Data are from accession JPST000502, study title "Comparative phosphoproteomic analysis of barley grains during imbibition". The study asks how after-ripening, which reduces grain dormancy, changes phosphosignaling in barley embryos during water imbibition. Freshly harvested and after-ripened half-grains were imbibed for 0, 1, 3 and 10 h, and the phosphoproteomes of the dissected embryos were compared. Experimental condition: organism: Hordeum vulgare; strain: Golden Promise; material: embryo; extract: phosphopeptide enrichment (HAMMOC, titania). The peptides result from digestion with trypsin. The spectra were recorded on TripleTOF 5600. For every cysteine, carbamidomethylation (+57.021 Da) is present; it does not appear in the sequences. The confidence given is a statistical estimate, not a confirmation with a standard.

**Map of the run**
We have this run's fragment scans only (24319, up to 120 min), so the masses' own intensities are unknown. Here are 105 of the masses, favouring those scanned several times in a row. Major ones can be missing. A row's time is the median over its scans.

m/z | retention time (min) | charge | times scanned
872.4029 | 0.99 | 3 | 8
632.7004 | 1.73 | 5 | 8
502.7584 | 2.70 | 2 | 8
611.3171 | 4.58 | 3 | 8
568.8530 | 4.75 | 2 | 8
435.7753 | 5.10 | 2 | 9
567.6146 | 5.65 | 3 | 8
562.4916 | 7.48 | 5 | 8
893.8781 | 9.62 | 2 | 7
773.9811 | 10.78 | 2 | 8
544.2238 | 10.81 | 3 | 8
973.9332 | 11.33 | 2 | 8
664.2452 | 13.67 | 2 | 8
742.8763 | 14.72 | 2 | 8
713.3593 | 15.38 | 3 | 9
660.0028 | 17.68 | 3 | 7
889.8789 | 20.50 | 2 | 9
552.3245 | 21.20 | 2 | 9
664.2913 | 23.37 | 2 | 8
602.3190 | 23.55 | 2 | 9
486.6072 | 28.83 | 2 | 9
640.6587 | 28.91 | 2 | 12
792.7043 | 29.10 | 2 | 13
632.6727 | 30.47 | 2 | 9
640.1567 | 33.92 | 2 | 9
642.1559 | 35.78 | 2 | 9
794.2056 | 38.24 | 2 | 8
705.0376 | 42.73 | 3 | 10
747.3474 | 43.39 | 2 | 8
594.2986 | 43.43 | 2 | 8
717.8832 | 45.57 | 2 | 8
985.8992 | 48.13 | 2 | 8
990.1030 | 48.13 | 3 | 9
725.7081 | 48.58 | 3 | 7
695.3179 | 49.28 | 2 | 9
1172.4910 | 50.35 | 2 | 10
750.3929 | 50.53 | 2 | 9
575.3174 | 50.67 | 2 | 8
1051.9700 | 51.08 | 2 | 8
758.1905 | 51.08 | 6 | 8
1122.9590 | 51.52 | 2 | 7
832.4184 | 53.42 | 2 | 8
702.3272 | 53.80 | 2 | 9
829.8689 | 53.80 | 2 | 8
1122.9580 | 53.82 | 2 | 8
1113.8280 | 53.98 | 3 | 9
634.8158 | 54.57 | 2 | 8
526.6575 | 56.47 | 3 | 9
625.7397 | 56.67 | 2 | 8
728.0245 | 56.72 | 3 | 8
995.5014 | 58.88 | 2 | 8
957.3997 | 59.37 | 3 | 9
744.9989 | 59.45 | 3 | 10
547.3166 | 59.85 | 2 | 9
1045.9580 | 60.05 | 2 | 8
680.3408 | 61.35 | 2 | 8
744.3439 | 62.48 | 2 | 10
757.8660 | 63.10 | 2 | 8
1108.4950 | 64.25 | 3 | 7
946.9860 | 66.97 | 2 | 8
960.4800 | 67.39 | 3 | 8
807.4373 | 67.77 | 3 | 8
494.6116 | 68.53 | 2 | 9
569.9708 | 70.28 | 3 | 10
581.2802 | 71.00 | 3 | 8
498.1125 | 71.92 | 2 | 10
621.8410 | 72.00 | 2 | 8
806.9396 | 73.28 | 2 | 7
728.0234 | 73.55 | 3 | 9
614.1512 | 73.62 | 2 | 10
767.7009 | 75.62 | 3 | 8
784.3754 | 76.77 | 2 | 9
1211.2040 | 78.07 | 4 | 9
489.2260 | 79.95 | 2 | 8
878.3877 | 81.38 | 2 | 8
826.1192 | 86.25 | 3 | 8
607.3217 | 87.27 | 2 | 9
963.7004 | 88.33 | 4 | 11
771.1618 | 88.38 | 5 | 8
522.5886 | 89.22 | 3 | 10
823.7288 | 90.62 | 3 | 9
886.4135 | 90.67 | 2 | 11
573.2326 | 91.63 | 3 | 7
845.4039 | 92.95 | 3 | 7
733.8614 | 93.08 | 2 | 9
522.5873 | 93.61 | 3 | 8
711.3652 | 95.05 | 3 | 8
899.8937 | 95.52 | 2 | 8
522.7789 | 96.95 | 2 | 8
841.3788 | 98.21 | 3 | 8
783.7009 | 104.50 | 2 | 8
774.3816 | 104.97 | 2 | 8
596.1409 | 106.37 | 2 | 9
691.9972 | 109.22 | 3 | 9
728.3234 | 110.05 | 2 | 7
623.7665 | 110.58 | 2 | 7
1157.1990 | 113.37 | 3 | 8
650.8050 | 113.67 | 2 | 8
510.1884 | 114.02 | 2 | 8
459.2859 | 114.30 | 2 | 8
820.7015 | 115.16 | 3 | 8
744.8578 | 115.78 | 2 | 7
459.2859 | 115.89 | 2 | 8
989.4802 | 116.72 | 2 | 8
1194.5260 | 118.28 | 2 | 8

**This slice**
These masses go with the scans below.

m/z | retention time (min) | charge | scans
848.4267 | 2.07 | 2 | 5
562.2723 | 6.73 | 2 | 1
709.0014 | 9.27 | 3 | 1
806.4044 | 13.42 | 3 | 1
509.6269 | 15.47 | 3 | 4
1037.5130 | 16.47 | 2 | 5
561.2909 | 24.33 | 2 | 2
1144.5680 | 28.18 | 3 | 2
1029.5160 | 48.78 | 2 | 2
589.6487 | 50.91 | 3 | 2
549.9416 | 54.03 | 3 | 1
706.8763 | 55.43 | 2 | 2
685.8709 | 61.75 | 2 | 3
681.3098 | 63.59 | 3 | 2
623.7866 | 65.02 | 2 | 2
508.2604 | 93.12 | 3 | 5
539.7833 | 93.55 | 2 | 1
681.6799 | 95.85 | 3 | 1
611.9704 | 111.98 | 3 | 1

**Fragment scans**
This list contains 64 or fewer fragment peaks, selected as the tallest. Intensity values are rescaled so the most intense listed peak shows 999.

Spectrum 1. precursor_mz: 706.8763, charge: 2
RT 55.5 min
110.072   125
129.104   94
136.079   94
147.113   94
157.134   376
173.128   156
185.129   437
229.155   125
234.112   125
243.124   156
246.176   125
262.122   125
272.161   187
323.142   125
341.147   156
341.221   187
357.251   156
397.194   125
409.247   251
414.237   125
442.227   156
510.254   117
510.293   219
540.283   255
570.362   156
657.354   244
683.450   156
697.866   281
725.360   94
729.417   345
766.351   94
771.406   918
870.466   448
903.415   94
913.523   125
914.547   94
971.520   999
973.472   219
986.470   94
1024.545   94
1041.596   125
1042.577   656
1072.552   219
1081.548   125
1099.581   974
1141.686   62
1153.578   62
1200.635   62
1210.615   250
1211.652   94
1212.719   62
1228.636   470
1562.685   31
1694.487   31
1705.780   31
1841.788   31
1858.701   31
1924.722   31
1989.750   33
Peak identities:
ion	m/z
y1	147.113
y3	409.247
y4	510.293
y5	657.354
y6	771.406
y7	870.466
y8	971.520
y10	1099.581
y11	1228.636
b2	185.129
b5	442.227
y1-H2O	129.104
y2-NH3	229.155
y9-H2O	1024.545
y11-H2O	1210.615
a2	157.134
a5	414.237
p-H2O^2	697.866
internal NF	262.122
internal ATV	272.161
immonium Y	136.079
Top candidate: ALEGATVNFTYVK
ID confidence: very strong, 99%

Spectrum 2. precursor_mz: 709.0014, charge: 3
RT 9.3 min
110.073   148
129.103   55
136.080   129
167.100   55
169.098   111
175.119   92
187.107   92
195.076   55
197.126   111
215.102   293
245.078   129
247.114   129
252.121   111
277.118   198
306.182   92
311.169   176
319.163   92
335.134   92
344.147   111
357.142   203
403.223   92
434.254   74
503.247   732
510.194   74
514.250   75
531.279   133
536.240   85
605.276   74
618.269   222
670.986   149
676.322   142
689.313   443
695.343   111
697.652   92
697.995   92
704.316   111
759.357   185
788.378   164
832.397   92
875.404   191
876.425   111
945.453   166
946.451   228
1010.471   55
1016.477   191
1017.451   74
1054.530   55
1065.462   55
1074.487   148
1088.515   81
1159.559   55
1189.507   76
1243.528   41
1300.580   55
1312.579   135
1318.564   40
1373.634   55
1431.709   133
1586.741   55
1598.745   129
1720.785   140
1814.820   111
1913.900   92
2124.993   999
Peak identities:
ion	m/z
y3	319.163
y5	503.247
y6	618.269
y7	689.313
y8	788.378
y9	875.404
y10	946.451
y12	1074.487
y14	1318.564
y18	1814.820
y19	1913.900
y20^3	670.986
b3	311.169
y1-H2O	129.103
y14-H2O	1300.580
b2-NH3	195.076
p	2124.993
internal DPSG	357.142
immonium H	110.073
Top candidate: NPVVM(ox)IHEN(deam)GAASVADPSGDK
ID confidence: strong, 90%

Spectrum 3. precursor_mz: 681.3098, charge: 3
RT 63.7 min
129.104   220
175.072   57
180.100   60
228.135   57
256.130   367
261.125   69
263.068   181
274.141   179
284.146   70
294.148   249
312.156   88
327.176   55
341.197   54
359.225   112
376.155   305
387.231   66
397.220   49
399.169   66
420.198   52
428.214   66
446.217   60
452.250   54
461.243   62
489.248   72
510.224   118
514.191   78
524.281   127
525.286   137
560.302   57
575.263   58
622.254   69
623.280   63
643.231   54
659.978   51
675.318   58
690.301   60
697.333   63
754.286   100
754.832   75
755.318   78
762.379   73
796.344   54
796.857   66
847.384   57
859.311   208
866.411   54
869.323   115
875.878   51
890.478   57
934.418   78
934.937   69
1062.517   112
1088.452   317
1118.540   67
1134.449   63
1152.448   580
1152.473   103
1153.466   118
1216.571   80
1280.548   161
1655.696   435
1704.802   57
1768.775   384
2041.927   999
Peak identities:
ion	m/z
y2	294.148
y4	510.224
y6	754.286
y7	869.323
y9	1152.448
y10	1280.548
y11^2	697.333
y12^2	754.832
y13	1655.696
y14	1768.775
y15^2	934.418
b2	175.072
b3	274.141
b4	387.231
b7	762.379
b8	890.478
y1-H2O	129.104
y9-CH4SO	1088.452
y9-H2O	1134.449
y14-H2O^2	875.878
b3-H2O	256.130
p-CH4SO^3	659.978
p-H2O^3	675.318
internal LM(ox)	261.125
internal M(ox)D	263.068
internal LM(ox)D	376.155
internal PWD	399.169
internal PWDD	514.191
Top candidate: SSVLM(ox)DIKPWDDETDM(ox)K
ID confidence: very strong, 99%

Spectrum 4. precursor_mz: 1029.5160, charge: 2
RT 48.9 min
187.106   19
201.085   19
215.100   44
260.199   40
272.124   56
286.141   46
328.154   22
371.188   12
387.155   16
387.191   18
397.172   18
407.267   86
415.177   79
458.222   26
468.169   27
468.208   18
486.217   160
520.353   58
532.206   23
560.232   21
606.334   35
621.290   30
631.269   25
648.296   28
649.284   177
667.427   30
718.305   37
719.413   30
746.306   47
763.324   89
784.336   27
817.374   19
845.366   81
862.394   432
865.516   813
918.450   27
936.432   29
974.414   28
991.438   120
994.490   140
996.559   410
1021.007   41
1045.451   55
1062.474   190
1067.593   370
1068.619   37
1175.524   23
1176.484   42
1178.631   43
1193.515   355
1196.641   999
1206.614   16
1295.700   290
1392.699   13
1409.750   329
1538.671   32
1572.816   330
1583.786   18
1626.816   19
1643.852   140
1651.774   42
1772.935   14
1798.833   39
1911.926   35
Peak identities:
ion	m/z
y2	260.199
y3	407.267
y4	520.353
y5	667.427
y7	865.516
y8	996.559
y9	1067.593
y10	1196.641
y11	1295.700
y12	1409.750
y13	1572.816
y14	1643.852
b2	215.100
b3	286.141
b4	415.177
b5	486.217
b6	649.284
b7	763.324
b8	862.394
b9	991.438
b10	1062.474
b11	1193.515
b14	1538.671
b15	1651.774
b16	1798.833
b17	1911.926
y10-H2O	1178.631
y12-NH3	1392.699
y14-NH3	1626.816
b4-H2O	397.172
b5-H2O	468.208
b6-H2O	631.269
b7-NH3	746.306
b8-NH3	845.366
b9-NH3	974.414
b10-NH3	1045.451
b11-H2O	1175.524
b11-NH3	1176.484
a2	187.106
a4	387.191
a5	458.222
a6	621.290
p-NH3^2	1021.007
internal AE	201.085
internal AEA	272.124
internal PTFLFI	719.413
Top candidate: DVAEAYNVEAMPTFLFIK
ID confidence: very strong, 99%

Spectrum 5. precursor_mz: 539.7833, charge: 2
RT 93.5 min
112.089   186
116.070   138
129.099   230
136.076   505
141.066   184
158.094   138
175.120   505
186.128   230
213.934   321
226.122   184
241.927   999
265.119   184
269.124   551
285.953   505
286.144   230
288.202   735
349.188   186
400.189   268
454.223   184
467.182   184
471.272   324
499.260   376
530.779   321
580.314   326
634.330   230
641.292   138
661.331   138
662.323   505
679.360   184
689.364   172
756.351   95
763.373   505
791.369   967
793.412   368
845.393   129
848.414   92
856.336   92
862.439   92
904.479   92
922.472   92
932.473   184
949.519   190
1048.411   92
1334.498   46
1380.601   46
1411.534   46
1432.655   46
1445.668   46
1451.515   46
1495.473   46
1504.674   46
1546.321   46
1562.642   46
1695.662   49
Peak identities:
ion	m/z
y1	175.120
y2	288.202
y4	580.314
y6	793.412
y7	949.519
b3	400.189
b4	499.260
b5	662.323
b6	791.369
y1-NH3	158.094
b2-NH3	269.124
a5	634.330
a6	763.373
p-H2O^2	530.779
immonium Y	136.076
Top candidate: ERNVYELR
ID confidence: very strong, 99%

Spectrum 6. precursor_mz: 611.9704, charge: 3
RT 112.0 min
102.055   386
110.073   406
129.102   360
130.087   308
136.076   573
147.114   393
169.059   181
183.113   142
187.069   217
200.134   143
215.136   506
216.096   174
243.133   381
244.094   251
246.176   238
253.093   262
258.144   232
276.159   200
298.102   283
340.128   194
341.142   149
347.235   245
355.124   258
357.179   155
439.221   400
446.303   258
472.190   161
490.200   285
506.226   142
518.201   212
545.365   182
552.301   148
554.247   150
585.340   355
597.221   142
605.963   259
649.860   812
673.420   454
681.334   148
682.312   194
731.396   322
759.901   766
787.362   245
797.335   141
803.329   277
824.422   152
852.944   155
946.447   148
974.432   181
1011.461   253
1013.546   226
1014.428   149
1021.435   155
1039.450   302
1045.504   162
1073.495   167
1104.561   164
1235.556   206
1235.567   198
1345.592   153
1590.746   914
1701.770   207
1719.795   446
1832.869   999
Peak identities:
ion	m/z
y1	147.114
y2	246.176
y3	347.235
y4	446.303
y5	545.365
y7	673.420
y10	1013.546
y11^2	585.340
y12^2	649.860
y13^2	731.396
y14^2	759.901
y15^2	824.422
y16^2	852.944
b2	187.069
y1-H2O	129.102
y1-NH3	130.087
y4-NH3^2	215.136
b2-H2O	169.059
b3-H2O	298.102
b4-H2O	355.124
b7-H2O	803.329
b9-H2O	1014.428
a1	102.055
p-H2O^3	605.963
internal NE	244.094
internal EGAV	357.179
immonium Y	136.076
Top candidate: EGEGYERPNEGAVVTVK
ID confidence: very strong, 99%

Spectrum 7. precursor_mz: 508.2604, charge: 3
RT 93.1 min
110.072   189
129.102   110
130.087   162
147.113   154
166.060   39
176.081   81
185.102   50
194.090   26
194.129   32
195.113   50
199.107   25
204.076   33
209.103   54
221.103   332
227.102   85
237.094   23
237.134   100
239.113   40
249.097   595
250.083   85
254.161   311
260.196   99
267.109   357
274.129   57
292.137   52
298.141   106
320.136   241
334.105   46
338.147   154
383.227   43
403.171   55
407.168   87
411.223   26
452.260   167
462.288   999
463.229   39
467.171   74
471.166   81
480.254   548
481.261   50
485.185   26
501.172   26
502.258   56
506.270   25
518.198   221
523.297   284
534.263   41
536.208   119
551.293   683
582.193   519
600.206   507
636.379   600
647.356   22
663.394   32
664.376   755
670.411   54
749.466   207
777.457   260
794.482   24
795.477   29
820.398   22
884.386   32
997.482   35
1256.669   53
Peak identities:
ion	m/z
y1	147.113
y2	260.196
y6	670.411
y8^2	462.288
y11	1256.669
b2	267.109
b3	338.147
b4	485.185
b5	600.206
y1-H2O	129.102
y1-NH3	130.087
b2-H2O	249.097
b3-H2O	320.136
b4-H2O	467.171
b5-CH4SO	536.208
b5-H2O	582.193
a2	239.113
p-H2O^3	502.258
internal PE-CO	199.107
internal HA	209.103
internal PE	227.102
internal PR	254.161
internal PEA	298.141
internal AM(ox)D	334.105
internal PEAI	411.223
internal HAM(ox)D	471.166
internal PRPE	480.254
internal PRPEA	551.293
internal PRPEAI	664.376
immonium H	110.072
internal PRPE 13C	481.261
Top candidate: EHAM(ox)DPRPEAIIK
ID confidence: very strong, 99%

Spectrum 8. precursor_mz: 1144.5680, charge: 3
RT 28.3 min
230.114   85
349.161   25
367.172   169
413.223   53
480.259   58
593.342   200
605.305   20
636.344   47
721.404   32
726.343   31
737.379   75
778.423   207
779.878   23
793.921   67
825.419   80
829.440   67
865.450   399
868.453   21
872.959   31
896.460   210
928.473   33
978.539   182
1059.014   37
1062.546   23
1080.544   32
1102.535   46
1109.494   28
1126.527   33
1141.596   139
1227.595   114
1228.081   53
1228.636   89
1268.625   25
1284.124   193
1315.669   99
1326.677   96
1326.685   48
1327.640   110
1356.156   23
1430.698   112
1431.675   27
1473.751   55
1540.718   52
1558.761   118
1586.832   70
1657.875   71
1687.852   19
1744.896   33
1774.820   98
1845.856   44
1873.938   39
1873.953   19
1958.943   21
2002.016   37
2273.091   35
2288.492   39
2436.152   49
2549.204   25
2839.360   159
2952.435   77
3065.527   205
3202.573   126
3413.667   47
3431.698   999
Peak identities:
ion	m/z
y2	230.114
y3	367.172
y4	480.259
y5	593.342
y6	721.404
y7	778.423
y8	865.450
y9	978.539
y10	1141.596
y11	1228.636
y12	1315.669
y13	1430.698
y14	1558.761
y14^2	779.878
y16	1774.820
y17	1845.856
y18	1958.943
y23^2	1268.625
b4	413.223
b7	726.343
b8	825.419
b9	896.460
b11	1080.544
b12	1227.595
b13	1326.677
b14	1473.751
b14^2	737.379
b15	1586.832
b15^2	793.921
b16	1657.875
b16^2	829.440
b17	1744.896
b17^2	872.959
b18	1873.938
b19	2002.016
b20^2	1059.014
b21^2	1102.535
b24^2	1284.124
b25^2	1327.640
b26^2	1356.156
b27	2839.360
b28	2952.435
b29	3065.527
b30	3202.573
y3-H2O	349.161
y14-H2O	1540.718
b11-H2O	1062.546
b12-H2O^2	605.305
b18-H2O^2	928.473
b22-H2O	2273.091
b23-H2O	2436.152
b24-H2O	2549.204
p	3431.698
Top candidate: RAGQPSEVAPSFVFLASEQDSSYISGQILHPN
ID confidence: very strong, 99%

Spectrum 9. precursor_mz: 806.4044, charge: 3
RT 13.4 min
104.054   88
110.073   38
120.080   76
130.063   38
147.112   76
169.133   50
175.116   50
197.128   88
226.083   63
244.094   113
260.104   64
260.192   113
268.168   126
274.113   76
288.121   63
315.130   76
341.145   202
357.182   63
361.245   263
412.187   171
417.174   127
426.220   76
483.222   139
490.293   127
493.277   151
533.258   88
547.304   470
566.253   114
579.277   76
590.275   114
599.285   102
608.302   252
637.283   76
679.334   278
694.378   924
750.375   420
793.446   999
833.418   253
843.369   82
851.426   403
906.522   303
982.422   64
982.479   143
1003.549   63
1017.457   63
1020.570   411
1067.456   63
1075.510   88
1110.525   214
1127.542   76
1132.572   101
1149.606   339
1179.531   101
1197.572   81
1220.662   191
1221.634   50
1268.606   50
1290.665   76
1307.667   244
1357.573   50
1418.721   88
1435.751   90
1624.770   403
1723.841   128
Peak identities:
ion	m/z
y1	147.112
y2	260.192
y3	361.245
y4	490.293
y5	547.304
y6	694.378
y7	793.446
y8	906.522
y9	1020.570
y10	1149.606
y11	1220.662
y12	1307.667
y13	1435.751
y20^2	1075.510
b2	197.128
b3	268.168
b5	493.277
b6	608.302
b7	679.334
b8	750.375
b9	851.426
b10	982.479
b11	1110.525
b12	1197.572
b13	1268.606
b16	1624.770
b17	1723.841
y9-NH3	1003.549
y10-NH3	1132.572
y12-NH3	1290.665
y13-NH3	1418.721
b9-H2O	833.418
b12-H2O	1179.531
a2	169.133
internal QD	244.094
internal MQ	260.104
internal SAE	288.121
internal QDA	315.130
internal PQD	341.145
internal PQDAA	483.222
immonium M	104.054
immonium F	120.080
Top candidate: PVAPQDAATMQSAENLVFGETIK
ID confidence: very strong, 99%

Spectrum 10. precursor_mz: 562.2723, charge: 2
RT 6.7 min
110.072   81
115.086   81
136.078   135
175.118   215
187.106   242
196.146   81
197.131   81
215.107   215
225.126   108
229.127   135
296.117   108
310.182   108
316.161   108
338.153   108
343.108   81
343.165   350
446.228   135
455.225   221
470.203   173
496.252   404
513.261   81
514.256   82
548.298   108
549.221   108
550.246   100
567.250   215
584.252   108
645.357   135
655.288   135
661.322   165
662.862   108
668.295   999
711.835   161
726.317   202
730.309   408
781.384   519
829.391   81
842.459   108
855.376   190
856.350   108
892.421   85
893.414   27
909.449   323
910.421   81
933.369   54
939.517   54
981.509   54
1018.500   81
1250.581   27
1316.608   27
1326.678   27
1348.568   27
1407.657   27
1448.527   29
Peak identities:
ion	m/z
y1	175.118
y4	496.252
y6	668.295
y7	781.384
y8	909.449
y8^2	455.225
b2	215.107
b3	343.165
b5	513.261
y2-NH3	229.127
y3-NH3	316.161
y8-NH3	892.421
y8-H2O^2	446.228
a2	187.106
immonium Y	136.078
Top candidate: DVQLGDYSAR
ID confidence: very strong, 99%

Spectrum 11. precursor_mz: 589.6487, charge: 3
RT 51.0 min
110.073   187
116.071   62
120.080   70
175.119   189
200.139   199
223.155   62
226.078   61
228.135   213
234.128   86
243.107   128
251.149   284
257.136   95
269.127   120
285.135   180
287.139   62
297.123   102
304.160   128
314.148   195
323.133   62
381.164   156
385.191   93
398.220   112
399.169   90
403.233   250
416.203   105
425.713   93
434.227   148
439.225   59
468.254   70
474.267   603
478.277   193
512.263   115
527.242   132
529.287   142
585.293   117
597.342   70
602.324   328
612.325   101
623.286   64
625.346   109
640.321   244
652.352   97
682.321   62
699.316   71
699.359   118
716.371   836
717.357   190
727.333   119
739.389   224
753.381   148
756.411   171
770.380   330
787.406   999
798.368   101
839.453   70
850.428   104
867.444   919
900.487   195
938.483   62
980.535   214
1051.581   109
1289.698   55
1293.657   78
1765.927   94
Peak identities:
ion	m/z
y1	175.119
y2	304.160
y3	403.233
y4	474.267
y5	602.324
y6	716.371
y7	787.406
y8	900.487
b2	228.135
b4	478.277
b5	625.346
b6	739.389
b7	867.444
b7^2	434.227
b8	980.535
b9	1051.581
b11	1293.657
y2-NH3	287.139
y5-NH3	585.293
y7-NH3	770.380
b7-NH3	850.428
b7-NH3^2	425.713
a2	200.139
a7	839.453
internal IH-CO	223.155
internal NQ	243.107
internal IH	251.149
internal HF	285.135
internal ANQ	314.148
internal IHF	398.220
internal IHFN	512.263
immonium H	110.073
immonium F	120.080
Top candidate: NIIHFNQLANQAVER
ID confidence: very strong, 99%

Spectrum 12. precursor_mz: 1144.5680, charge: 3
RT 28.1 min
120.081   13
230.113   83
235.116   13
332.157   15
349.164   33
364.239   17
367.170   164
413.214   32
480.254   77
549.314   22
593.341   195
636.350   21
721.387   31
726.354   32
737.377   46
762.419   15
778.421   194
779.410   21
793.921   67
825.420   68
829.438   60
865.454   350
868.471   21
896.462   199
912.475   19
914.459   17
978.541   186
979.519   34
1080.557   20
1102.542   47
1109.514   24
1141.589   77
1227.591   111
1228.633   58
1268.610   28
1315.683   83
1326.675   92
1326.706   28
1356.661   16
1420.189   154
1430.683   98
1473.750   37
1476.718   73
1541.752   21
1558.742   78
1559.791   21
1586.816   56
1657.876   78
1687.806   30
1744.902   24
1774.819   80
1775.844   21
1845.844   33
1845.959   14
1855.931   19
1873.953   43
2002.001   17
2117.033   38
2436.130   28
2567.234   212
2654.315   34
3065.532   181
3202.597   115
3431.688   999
The same precursor as scan 8 and at about the same time. The peaks in common include scan 8's y10, y11, y12, y13, y14, y16, y17 and y23^2.
Peak identities:
ion	m/z
y2	230.113
y3	367.170
y4	480.254
y5	593.341
y6	721.387
y7	778.421
y8	865.454
y9	978.541
y10	1141.589
y11	1228.633
y12	1315.683
y13	1430.683
y14	1558.742
y15	1687.806
y16	1774.819
y17	1845.844
y23^2	1268.610
b7	726.354
b8	825.420
b8^2	413.214
b9	896.462
b11	1080.557
b12	1227.591
b13	1326.675
b14	1473.750
b14^2	737.377
b15	1586.816
b15^2	793.921
b16	1657.876
b16^2	829.438
b17	1744.902
b18	1873.953
b19	2002.001
b20	2117.033
b21^2	1102.542
b24	2567.234
b25	2654.315
b27^2	1420.189
b28^2	1476.718
b29	3065.532
b30	3202.597
y3-H2O	349.164
y14-NH3	1541.752
b18-H2O	1855.931
b23-H2O	2436.130
a18	1845.959
p	3431.688
immonium F	120.081
Top candidate: RAGQPSEVAPSFVFLASEQDSSYISGQILHPN
ID confidence: very strong, 99%

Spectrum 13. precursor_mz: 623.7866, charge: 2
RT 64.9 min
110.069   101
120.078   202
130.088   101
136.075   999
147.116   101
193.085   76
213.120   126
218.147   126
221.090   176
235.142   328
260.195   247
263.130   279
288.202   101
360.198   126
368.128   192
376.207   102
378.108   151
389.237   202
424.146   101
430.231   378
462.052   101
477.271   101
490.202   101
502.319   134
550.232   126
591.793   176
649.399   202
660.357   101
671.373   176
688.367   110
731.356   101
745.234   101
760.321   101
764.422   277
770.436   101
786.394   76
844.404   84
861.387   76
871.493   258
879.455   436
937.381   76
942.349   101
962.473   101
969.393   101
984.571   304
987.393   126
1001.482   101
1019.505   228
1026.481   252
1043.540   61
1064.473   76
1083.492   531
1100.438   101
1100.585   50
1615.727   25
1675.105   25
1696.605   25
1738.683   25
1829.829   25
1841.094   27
Peak identities:
ion	m/z
y2	260.195
y3	389.237
y4	502.319
y5	649.399
y6	764.422
y7	879.455
y8	1026.481
y9	1083.492
b2	221.090
b3	368.128
b8	987.393
y1-NH3	130.088
y9-CH4SO	1019.505
immonium Y	136.075
Top candidate: YGM(ox)DDFLEIK
ID confidence: very strong, 99%
Probable co-eluting peptide: VYITVQLPDAK, charge 2, m/z 623.85; its peaks: y4 430.231, b4 477.271, y6 671.373, y7 770.436, y8 871.493, y9 984.571

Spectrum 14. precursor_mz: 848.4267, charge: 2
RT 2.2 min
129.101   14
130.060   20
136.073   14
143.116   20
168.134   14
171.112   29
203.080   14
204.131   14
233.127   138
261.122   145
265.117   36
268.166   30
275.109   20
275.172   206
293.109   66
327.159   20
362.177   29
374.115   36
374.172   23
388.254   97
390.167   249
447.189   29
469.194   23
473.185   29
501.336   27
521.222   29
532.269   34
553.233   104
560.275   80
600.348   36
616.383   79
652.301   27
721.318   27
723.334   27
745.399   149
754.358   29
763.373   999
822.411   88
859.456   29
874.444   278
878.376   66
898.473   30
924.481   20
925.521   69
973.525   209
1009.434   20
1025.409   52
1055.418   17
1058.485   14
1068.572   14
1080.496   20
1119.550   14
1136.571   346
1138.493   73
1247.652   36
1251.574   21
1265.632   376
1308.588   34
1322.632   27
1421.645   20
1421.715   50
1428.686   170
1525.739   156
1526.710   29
Peak identities:
ion	m/z
y2	204.131
y3	275.172
y4	388.254
y5	501.336
y7	745.399
y8	874.444
y9	973.525
y10	1136.571
y11	1265.632
y12	1428.686
y13	1525.739
y13^2	763.373
b2	171.112
b3	268.166
b5	560.275
b6	723.334
b7	822.411
b9	1080.496
b11	1308.588
y1-H2O	129.101
y10-NH3	1119.550
y13-H2O^2	754.358
a2	143.116
internal PY-CO	233.127
internal PY	261.122
internal EED	374.115
internal PYE	390.167
internal VEED	473.185
internal EYVE	521.222
internal PYEYV	652.301
immonium Y	136.073
Top candidate: GLPYEYVEEDLIAGK
ID confidence: very strong, 99%

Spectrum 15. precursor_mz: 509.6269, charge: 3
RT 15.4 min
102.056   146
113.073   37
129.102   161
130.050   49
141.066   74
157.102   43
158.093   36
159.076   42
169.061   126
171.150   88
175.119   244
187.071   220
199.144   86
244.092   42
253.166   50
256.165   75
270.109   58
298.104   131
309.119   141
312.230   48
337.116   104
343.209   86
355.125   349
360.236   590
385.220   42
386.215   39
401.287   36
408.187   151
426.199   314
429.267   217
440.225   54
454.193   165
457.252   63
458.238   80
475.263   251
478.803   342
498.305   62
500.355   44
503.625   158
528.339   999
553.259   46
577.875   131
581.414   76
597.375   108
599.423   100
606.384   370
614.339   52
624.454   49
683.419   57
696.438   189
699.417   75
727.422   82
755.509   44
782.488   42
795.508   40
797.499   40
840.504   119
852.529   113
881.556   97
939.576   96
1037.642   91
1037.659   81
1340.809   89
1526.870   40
Peak identities:
ion	m/z
y1	175.119
y3	360.236
y4	475.263
y7^2	429.267
y8^2	478.803
y9^2	528.339
y10^2	577.875
y11^2	606.384
y12	1340.809
y13^2	699.417
b2	187.071
y1-NH3	158.093
y3-NH3	343.209
y4-H2O	457.252
y4-NH3	458.238
y5-NH3	614.339
y6-NH3	727.422
y7-NH3	840.504
y8-NH3	939.576
b2-H2O	169.061
b3-H2O	298.104
b4-H2O	355.125
b5-H2O	454.193
b6-H2O	553.259
a1	102.056
a2	159.076
p-H2O^3	503.625
p	1526.870
internal VV-CO	171.150
internal VV	199.144
internal GEG	244.092
internal GVV	256.165
internal VVL	312.230
internal LRN(deam)	385.220
internal LLRN(deam)	498.305
Top candidate: EGEGVVVLLRN(deam)GKR
ID confidence: strong, 95%

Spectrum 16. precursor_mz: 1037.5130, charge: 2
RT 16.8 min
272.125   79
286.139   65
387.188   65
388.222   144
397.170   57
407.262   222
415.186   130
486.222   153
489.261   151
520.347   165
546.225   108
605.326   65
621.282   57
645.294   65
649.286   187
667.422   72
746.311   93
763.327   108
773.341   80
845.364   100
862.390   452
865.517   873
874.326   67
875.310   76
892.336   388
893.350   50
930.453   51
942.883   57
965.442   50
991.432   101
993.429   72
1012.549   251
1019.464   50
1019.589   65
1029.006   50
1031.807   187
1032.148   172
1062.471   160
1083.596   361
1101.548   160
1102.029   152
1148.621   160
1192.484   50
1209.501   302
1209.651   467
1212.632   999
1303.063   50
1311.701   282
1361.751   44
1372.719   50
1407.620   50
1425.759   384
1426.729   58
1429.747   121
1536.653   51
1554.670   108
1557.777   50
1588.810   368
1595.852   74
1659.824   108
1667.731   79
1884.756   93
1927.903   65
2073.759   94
Compared with scan 4, the neutral mass is about 15.99 Da heavier. The peaks in common include that scan's b7, b8, b9, b10, y3, y4, y5 and y7. Moved by the same mass: scan 4's b11 to 1209.501, b14 to 1554.670, b17 to 1927.903, y8 to 1012.549, y9 to 1083.596.
Peak identities:
ion	m/z
y3	407.262
y4	520.347
y5	667.422
y7	865.517
y8	1012.549
y9	1083.596
y10	1212.632
y11	1311.701
y12	1425.759
y13	1588.810
y14	1659.824
y16^2	930.453
b3	286.139
b4	415.186
b5	486.222
b6	649.286
b7	763.327
b8	862.390
b9	991.432
b10	1062.471
b11	1209.501
b13	1407.620
b14	1554.670
b15	1667.731
b17	1927.903
y9-CH4SO	1019.589
y12-CH4SO	1361.751
y14-CH4SO	1595.852
b4-H2O	397.170
b7-NH3	746.311
b8-NH3	845.364
b11-NH3	1192.484
b14-H2O	1536.653
a4	387.188
a6	621.282
p-NH3^2	1029.006
internal AEA	272.125
Top candidate: DVAEAYNVEAM(ox)PTFLFIK
ID confidence: very strong, 99%

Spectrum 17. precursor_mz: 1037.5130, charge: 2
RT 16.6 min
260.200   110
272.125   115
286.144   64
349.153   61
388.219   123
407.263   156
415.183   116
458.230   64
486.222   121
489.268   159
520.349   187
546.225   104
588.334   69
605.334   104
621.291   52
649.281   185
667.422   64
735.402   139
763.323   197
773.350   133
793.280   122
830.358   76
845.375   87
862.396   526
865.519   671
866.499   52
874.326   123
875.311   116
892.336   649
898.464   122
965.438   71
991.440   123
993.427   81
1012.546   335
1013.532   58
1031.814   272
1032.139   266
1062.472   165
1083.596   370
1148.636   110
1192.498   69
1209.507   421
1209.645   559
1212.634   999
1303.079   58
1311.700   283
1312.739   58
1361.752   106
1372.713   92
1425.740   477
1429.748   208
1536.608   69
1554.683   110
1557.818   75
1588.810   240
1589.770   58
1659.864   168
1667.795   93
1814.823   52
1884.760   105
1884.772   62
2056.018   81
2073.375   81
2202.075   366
Same precursor as scan 16 and at about the same time. The peaks in common include that scan's y5, y7, y8, y9, y10, y11, y12 and y13.
Peak identities:
ion	m/z
y2	260.200
y3	407.263
y4	520.349
y5	667.422
y7	865.519
y8	1012.546
y9	1083.596
y10	1212.634
y11	1311.700
y12	1425.740
y13	1588.810
y14	1659.864
b3	286.144
b4	415.183
b5	486.222
b6	649.281
b7	763.323
b8	862.396
b9	991.440
b10	1062.472
b11	1209.507
b14	1554.683
b15	1667.795
b16	1814.823
y10-CH4SO	1148.636
y12-CH4SO	1361.752
b8-NH3	845.375
b11-NH3	1192.498
a6	621.291
internal AEA	272.125
internal AYN	349.153
Top candidate: DVAEAYNVEAM(ox)PTFLFIK
ID confidence: very strong, 99%

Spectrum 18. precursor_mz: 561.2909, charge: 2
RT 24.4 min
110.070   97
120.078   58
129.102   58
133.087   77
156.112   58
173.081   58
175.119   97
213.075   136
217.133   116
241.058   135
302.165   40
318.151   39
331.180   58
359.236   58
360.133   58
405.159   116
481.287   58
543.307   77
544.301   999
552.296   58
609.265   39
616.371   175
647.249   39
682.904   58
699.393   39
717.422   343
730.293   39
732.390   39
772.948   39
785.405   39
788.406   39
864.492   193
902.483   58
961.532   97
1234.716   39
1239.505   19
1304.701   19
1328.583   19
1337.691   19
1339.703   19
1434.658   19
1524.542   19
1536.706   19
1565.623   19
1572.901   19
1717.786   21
Peak identities:
ion	m/z
y1	175.119
y3	359.236
y6	616.371
y7	717.422
y8	864.492
y9	961.532
b3	405.159
p-H2O^2	552.296
immonium F	120.078
Top candidate: CPFTGTVAIR
ID confidence: very strong, 99%

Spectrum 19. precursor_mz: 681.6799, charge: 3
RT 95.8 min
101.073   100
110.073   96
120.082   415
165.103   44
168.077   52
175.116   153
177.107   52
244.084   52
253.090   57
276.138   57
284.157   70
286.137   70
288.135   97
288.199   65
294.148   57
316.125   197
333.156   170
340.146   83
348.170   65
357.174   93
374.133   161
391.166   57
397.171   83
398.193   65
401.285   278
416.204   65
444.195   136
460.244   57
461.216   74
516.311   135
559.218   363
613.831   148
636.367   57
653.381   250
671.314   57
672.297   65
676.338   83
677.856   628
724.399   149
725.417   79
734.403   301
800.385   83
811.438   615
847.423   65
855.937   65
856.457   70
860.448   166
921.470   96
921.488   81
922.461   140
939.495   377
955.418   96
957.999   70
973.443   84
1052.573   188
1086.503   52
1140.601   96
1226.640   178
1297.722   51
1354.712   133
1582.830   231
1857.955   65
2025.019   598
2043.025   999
Peak identities:
ion	m/z
y1	175.116
y2	288.199
y3	401.285
y4	516.311
y5	653.381
y6	724.399
y7	811.438
y8	939.495
y9	1052.573
y11	1226.640
y11^2	613.831
y13	1354.712
y13^2	677.856
y14^2	734.403
y15	1582.830
y16^2	855.937
y17	1857.955
y18^2	957.999
b3	333.156
b4	461.216
y8-H2O	921.488
y8-NH3	922.461
y16-NH3^2	847.423
b2-H2O	168.077
b3-NH3	316.125
b4-NH3	444.195
b5-NH3	559.218
b6-H2O	671.314
b6-NH3	672.297
b10-H2O	973.443
b11-H2O	1086.503
p	2043.025
internal HD	253.090
internal DLG	286.137
internal QDL	357.174
immonium H	110.073
immonium F	120.082
Top candidate: QGFQDLGASSLQSAHDLLR
ID confidence: very strong, 99%

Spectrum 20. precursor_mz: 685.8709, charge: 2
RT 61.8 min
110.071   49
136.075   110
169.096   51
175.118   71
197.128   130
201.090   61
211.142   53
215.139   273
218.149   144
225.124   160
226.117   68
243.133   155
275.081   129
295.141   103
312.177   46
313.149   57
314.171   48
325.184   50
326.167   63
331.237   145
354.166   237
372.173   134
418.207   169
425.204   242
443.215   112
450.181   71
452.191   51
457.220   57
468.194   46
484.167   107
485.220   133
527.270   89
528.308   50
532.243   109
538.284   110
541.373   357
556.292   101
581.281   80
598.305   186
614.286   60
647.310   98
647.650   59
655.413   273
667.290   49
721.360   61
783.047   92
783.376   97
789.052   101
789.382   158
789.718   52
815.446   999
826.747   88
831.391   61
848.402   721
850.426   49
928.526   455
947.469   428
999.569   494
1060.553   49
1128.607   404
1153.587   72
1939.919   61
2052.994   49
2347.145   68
Peak identities:
ion	m/z
y2	218.149
y3	331.237
y5	541.373
y6	655.413
y7	815.446
y8	928.526
y9	999.569
y10	1128.607
b2	243.133
b3	372.173
b4	443.215
b5	556.292
b10	1153.587
b2-H2O	225.124
b3-H2O	354.166
b4-H2O	425.204
b5-H2O	538.284
a2	215.139
internal PI	211.142
internal CN	275.081
internal LEA	314.171
internal NPI	325.184
internal LCNP	485.220
Top candidate: ELEALCNPIIAK
ID confidence: very strong, 99%

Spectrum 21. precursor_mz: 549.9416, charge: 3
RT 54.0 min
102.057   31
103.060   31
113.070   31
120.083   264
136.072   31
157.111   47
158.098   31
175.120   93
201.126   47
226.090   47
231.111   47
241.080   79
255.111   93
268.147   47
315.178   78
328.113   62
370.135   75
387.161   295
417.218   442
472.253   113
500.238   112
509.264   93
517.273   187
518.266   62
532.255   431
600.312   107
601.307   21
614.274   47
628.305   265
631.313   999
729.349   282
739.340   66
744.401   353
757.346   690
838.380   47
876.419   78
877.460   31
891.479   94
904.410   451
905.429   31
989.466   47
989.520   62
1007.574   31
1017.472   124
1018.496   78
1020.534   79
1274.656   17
Peak identities:
ion	m/z
y1	175.120
y3	417.218
y4	532.255
y5	631.313
y6	744.401
y7	891.479
b3	387.161
b4	500.238
b5	628.305
b6	757.346
b7	904.410
b8^2	509.264
b2-NH3	255.111
b3-NH3	370.135
b6-H2O	739.340
a4	472.253
a5	600.312
a6	729.349
a7	876.419
immonium F	120.083
Top candidate: DRDIQEFLVDNQR
ID confidence: very strong, 99%

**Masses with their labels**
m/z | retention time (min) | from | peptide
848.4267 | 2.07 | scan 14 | GLPYEYVEEDLIAGK
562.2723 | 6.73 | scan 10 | DVQLGDYSAR
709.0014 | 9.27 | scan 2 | NPVVM(ox)IHEN(deam)GAASVADPSGDK
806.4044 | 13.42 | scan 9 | PVAPQDAATMQSAENLVFGETIK
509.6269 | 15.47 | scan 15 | EGEGVVVLLRN(deam)GKR
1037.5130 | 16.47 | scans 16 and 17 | DVAEAYNVEAM(ox)PTFLFIK
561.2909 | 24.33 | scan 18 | CPFTGTVAIR
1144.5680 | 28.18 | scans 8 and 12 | RAGQPSEVAPSFVFLASEQDSSYISGQILHPN
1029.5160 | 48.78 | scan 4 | DVAEAYNVEAMPTFLFIK
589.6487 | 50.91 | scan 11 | NIIHFNQLANQAVER
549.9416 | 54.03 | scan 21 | DRDIQEFLVDNQR
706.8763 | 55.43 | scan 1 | ALEGATVNFTYVK
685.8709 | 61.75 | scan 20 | ELEALCNPIIAK
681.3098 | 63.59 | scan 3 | SSVLM(ox)DIKPWDDETDM(ox)K
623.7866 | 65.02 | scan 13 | YGM(ox)DDFLEIK
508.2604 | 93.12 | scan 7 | EHAM(ox)DPRPEAIIK
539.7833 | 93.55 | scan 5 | ERNVYELR
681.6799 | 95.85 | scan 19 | QGFQDLGASSLQSAHDLLR
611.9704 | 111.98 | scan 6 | EGEGYERPNEGAVVTVK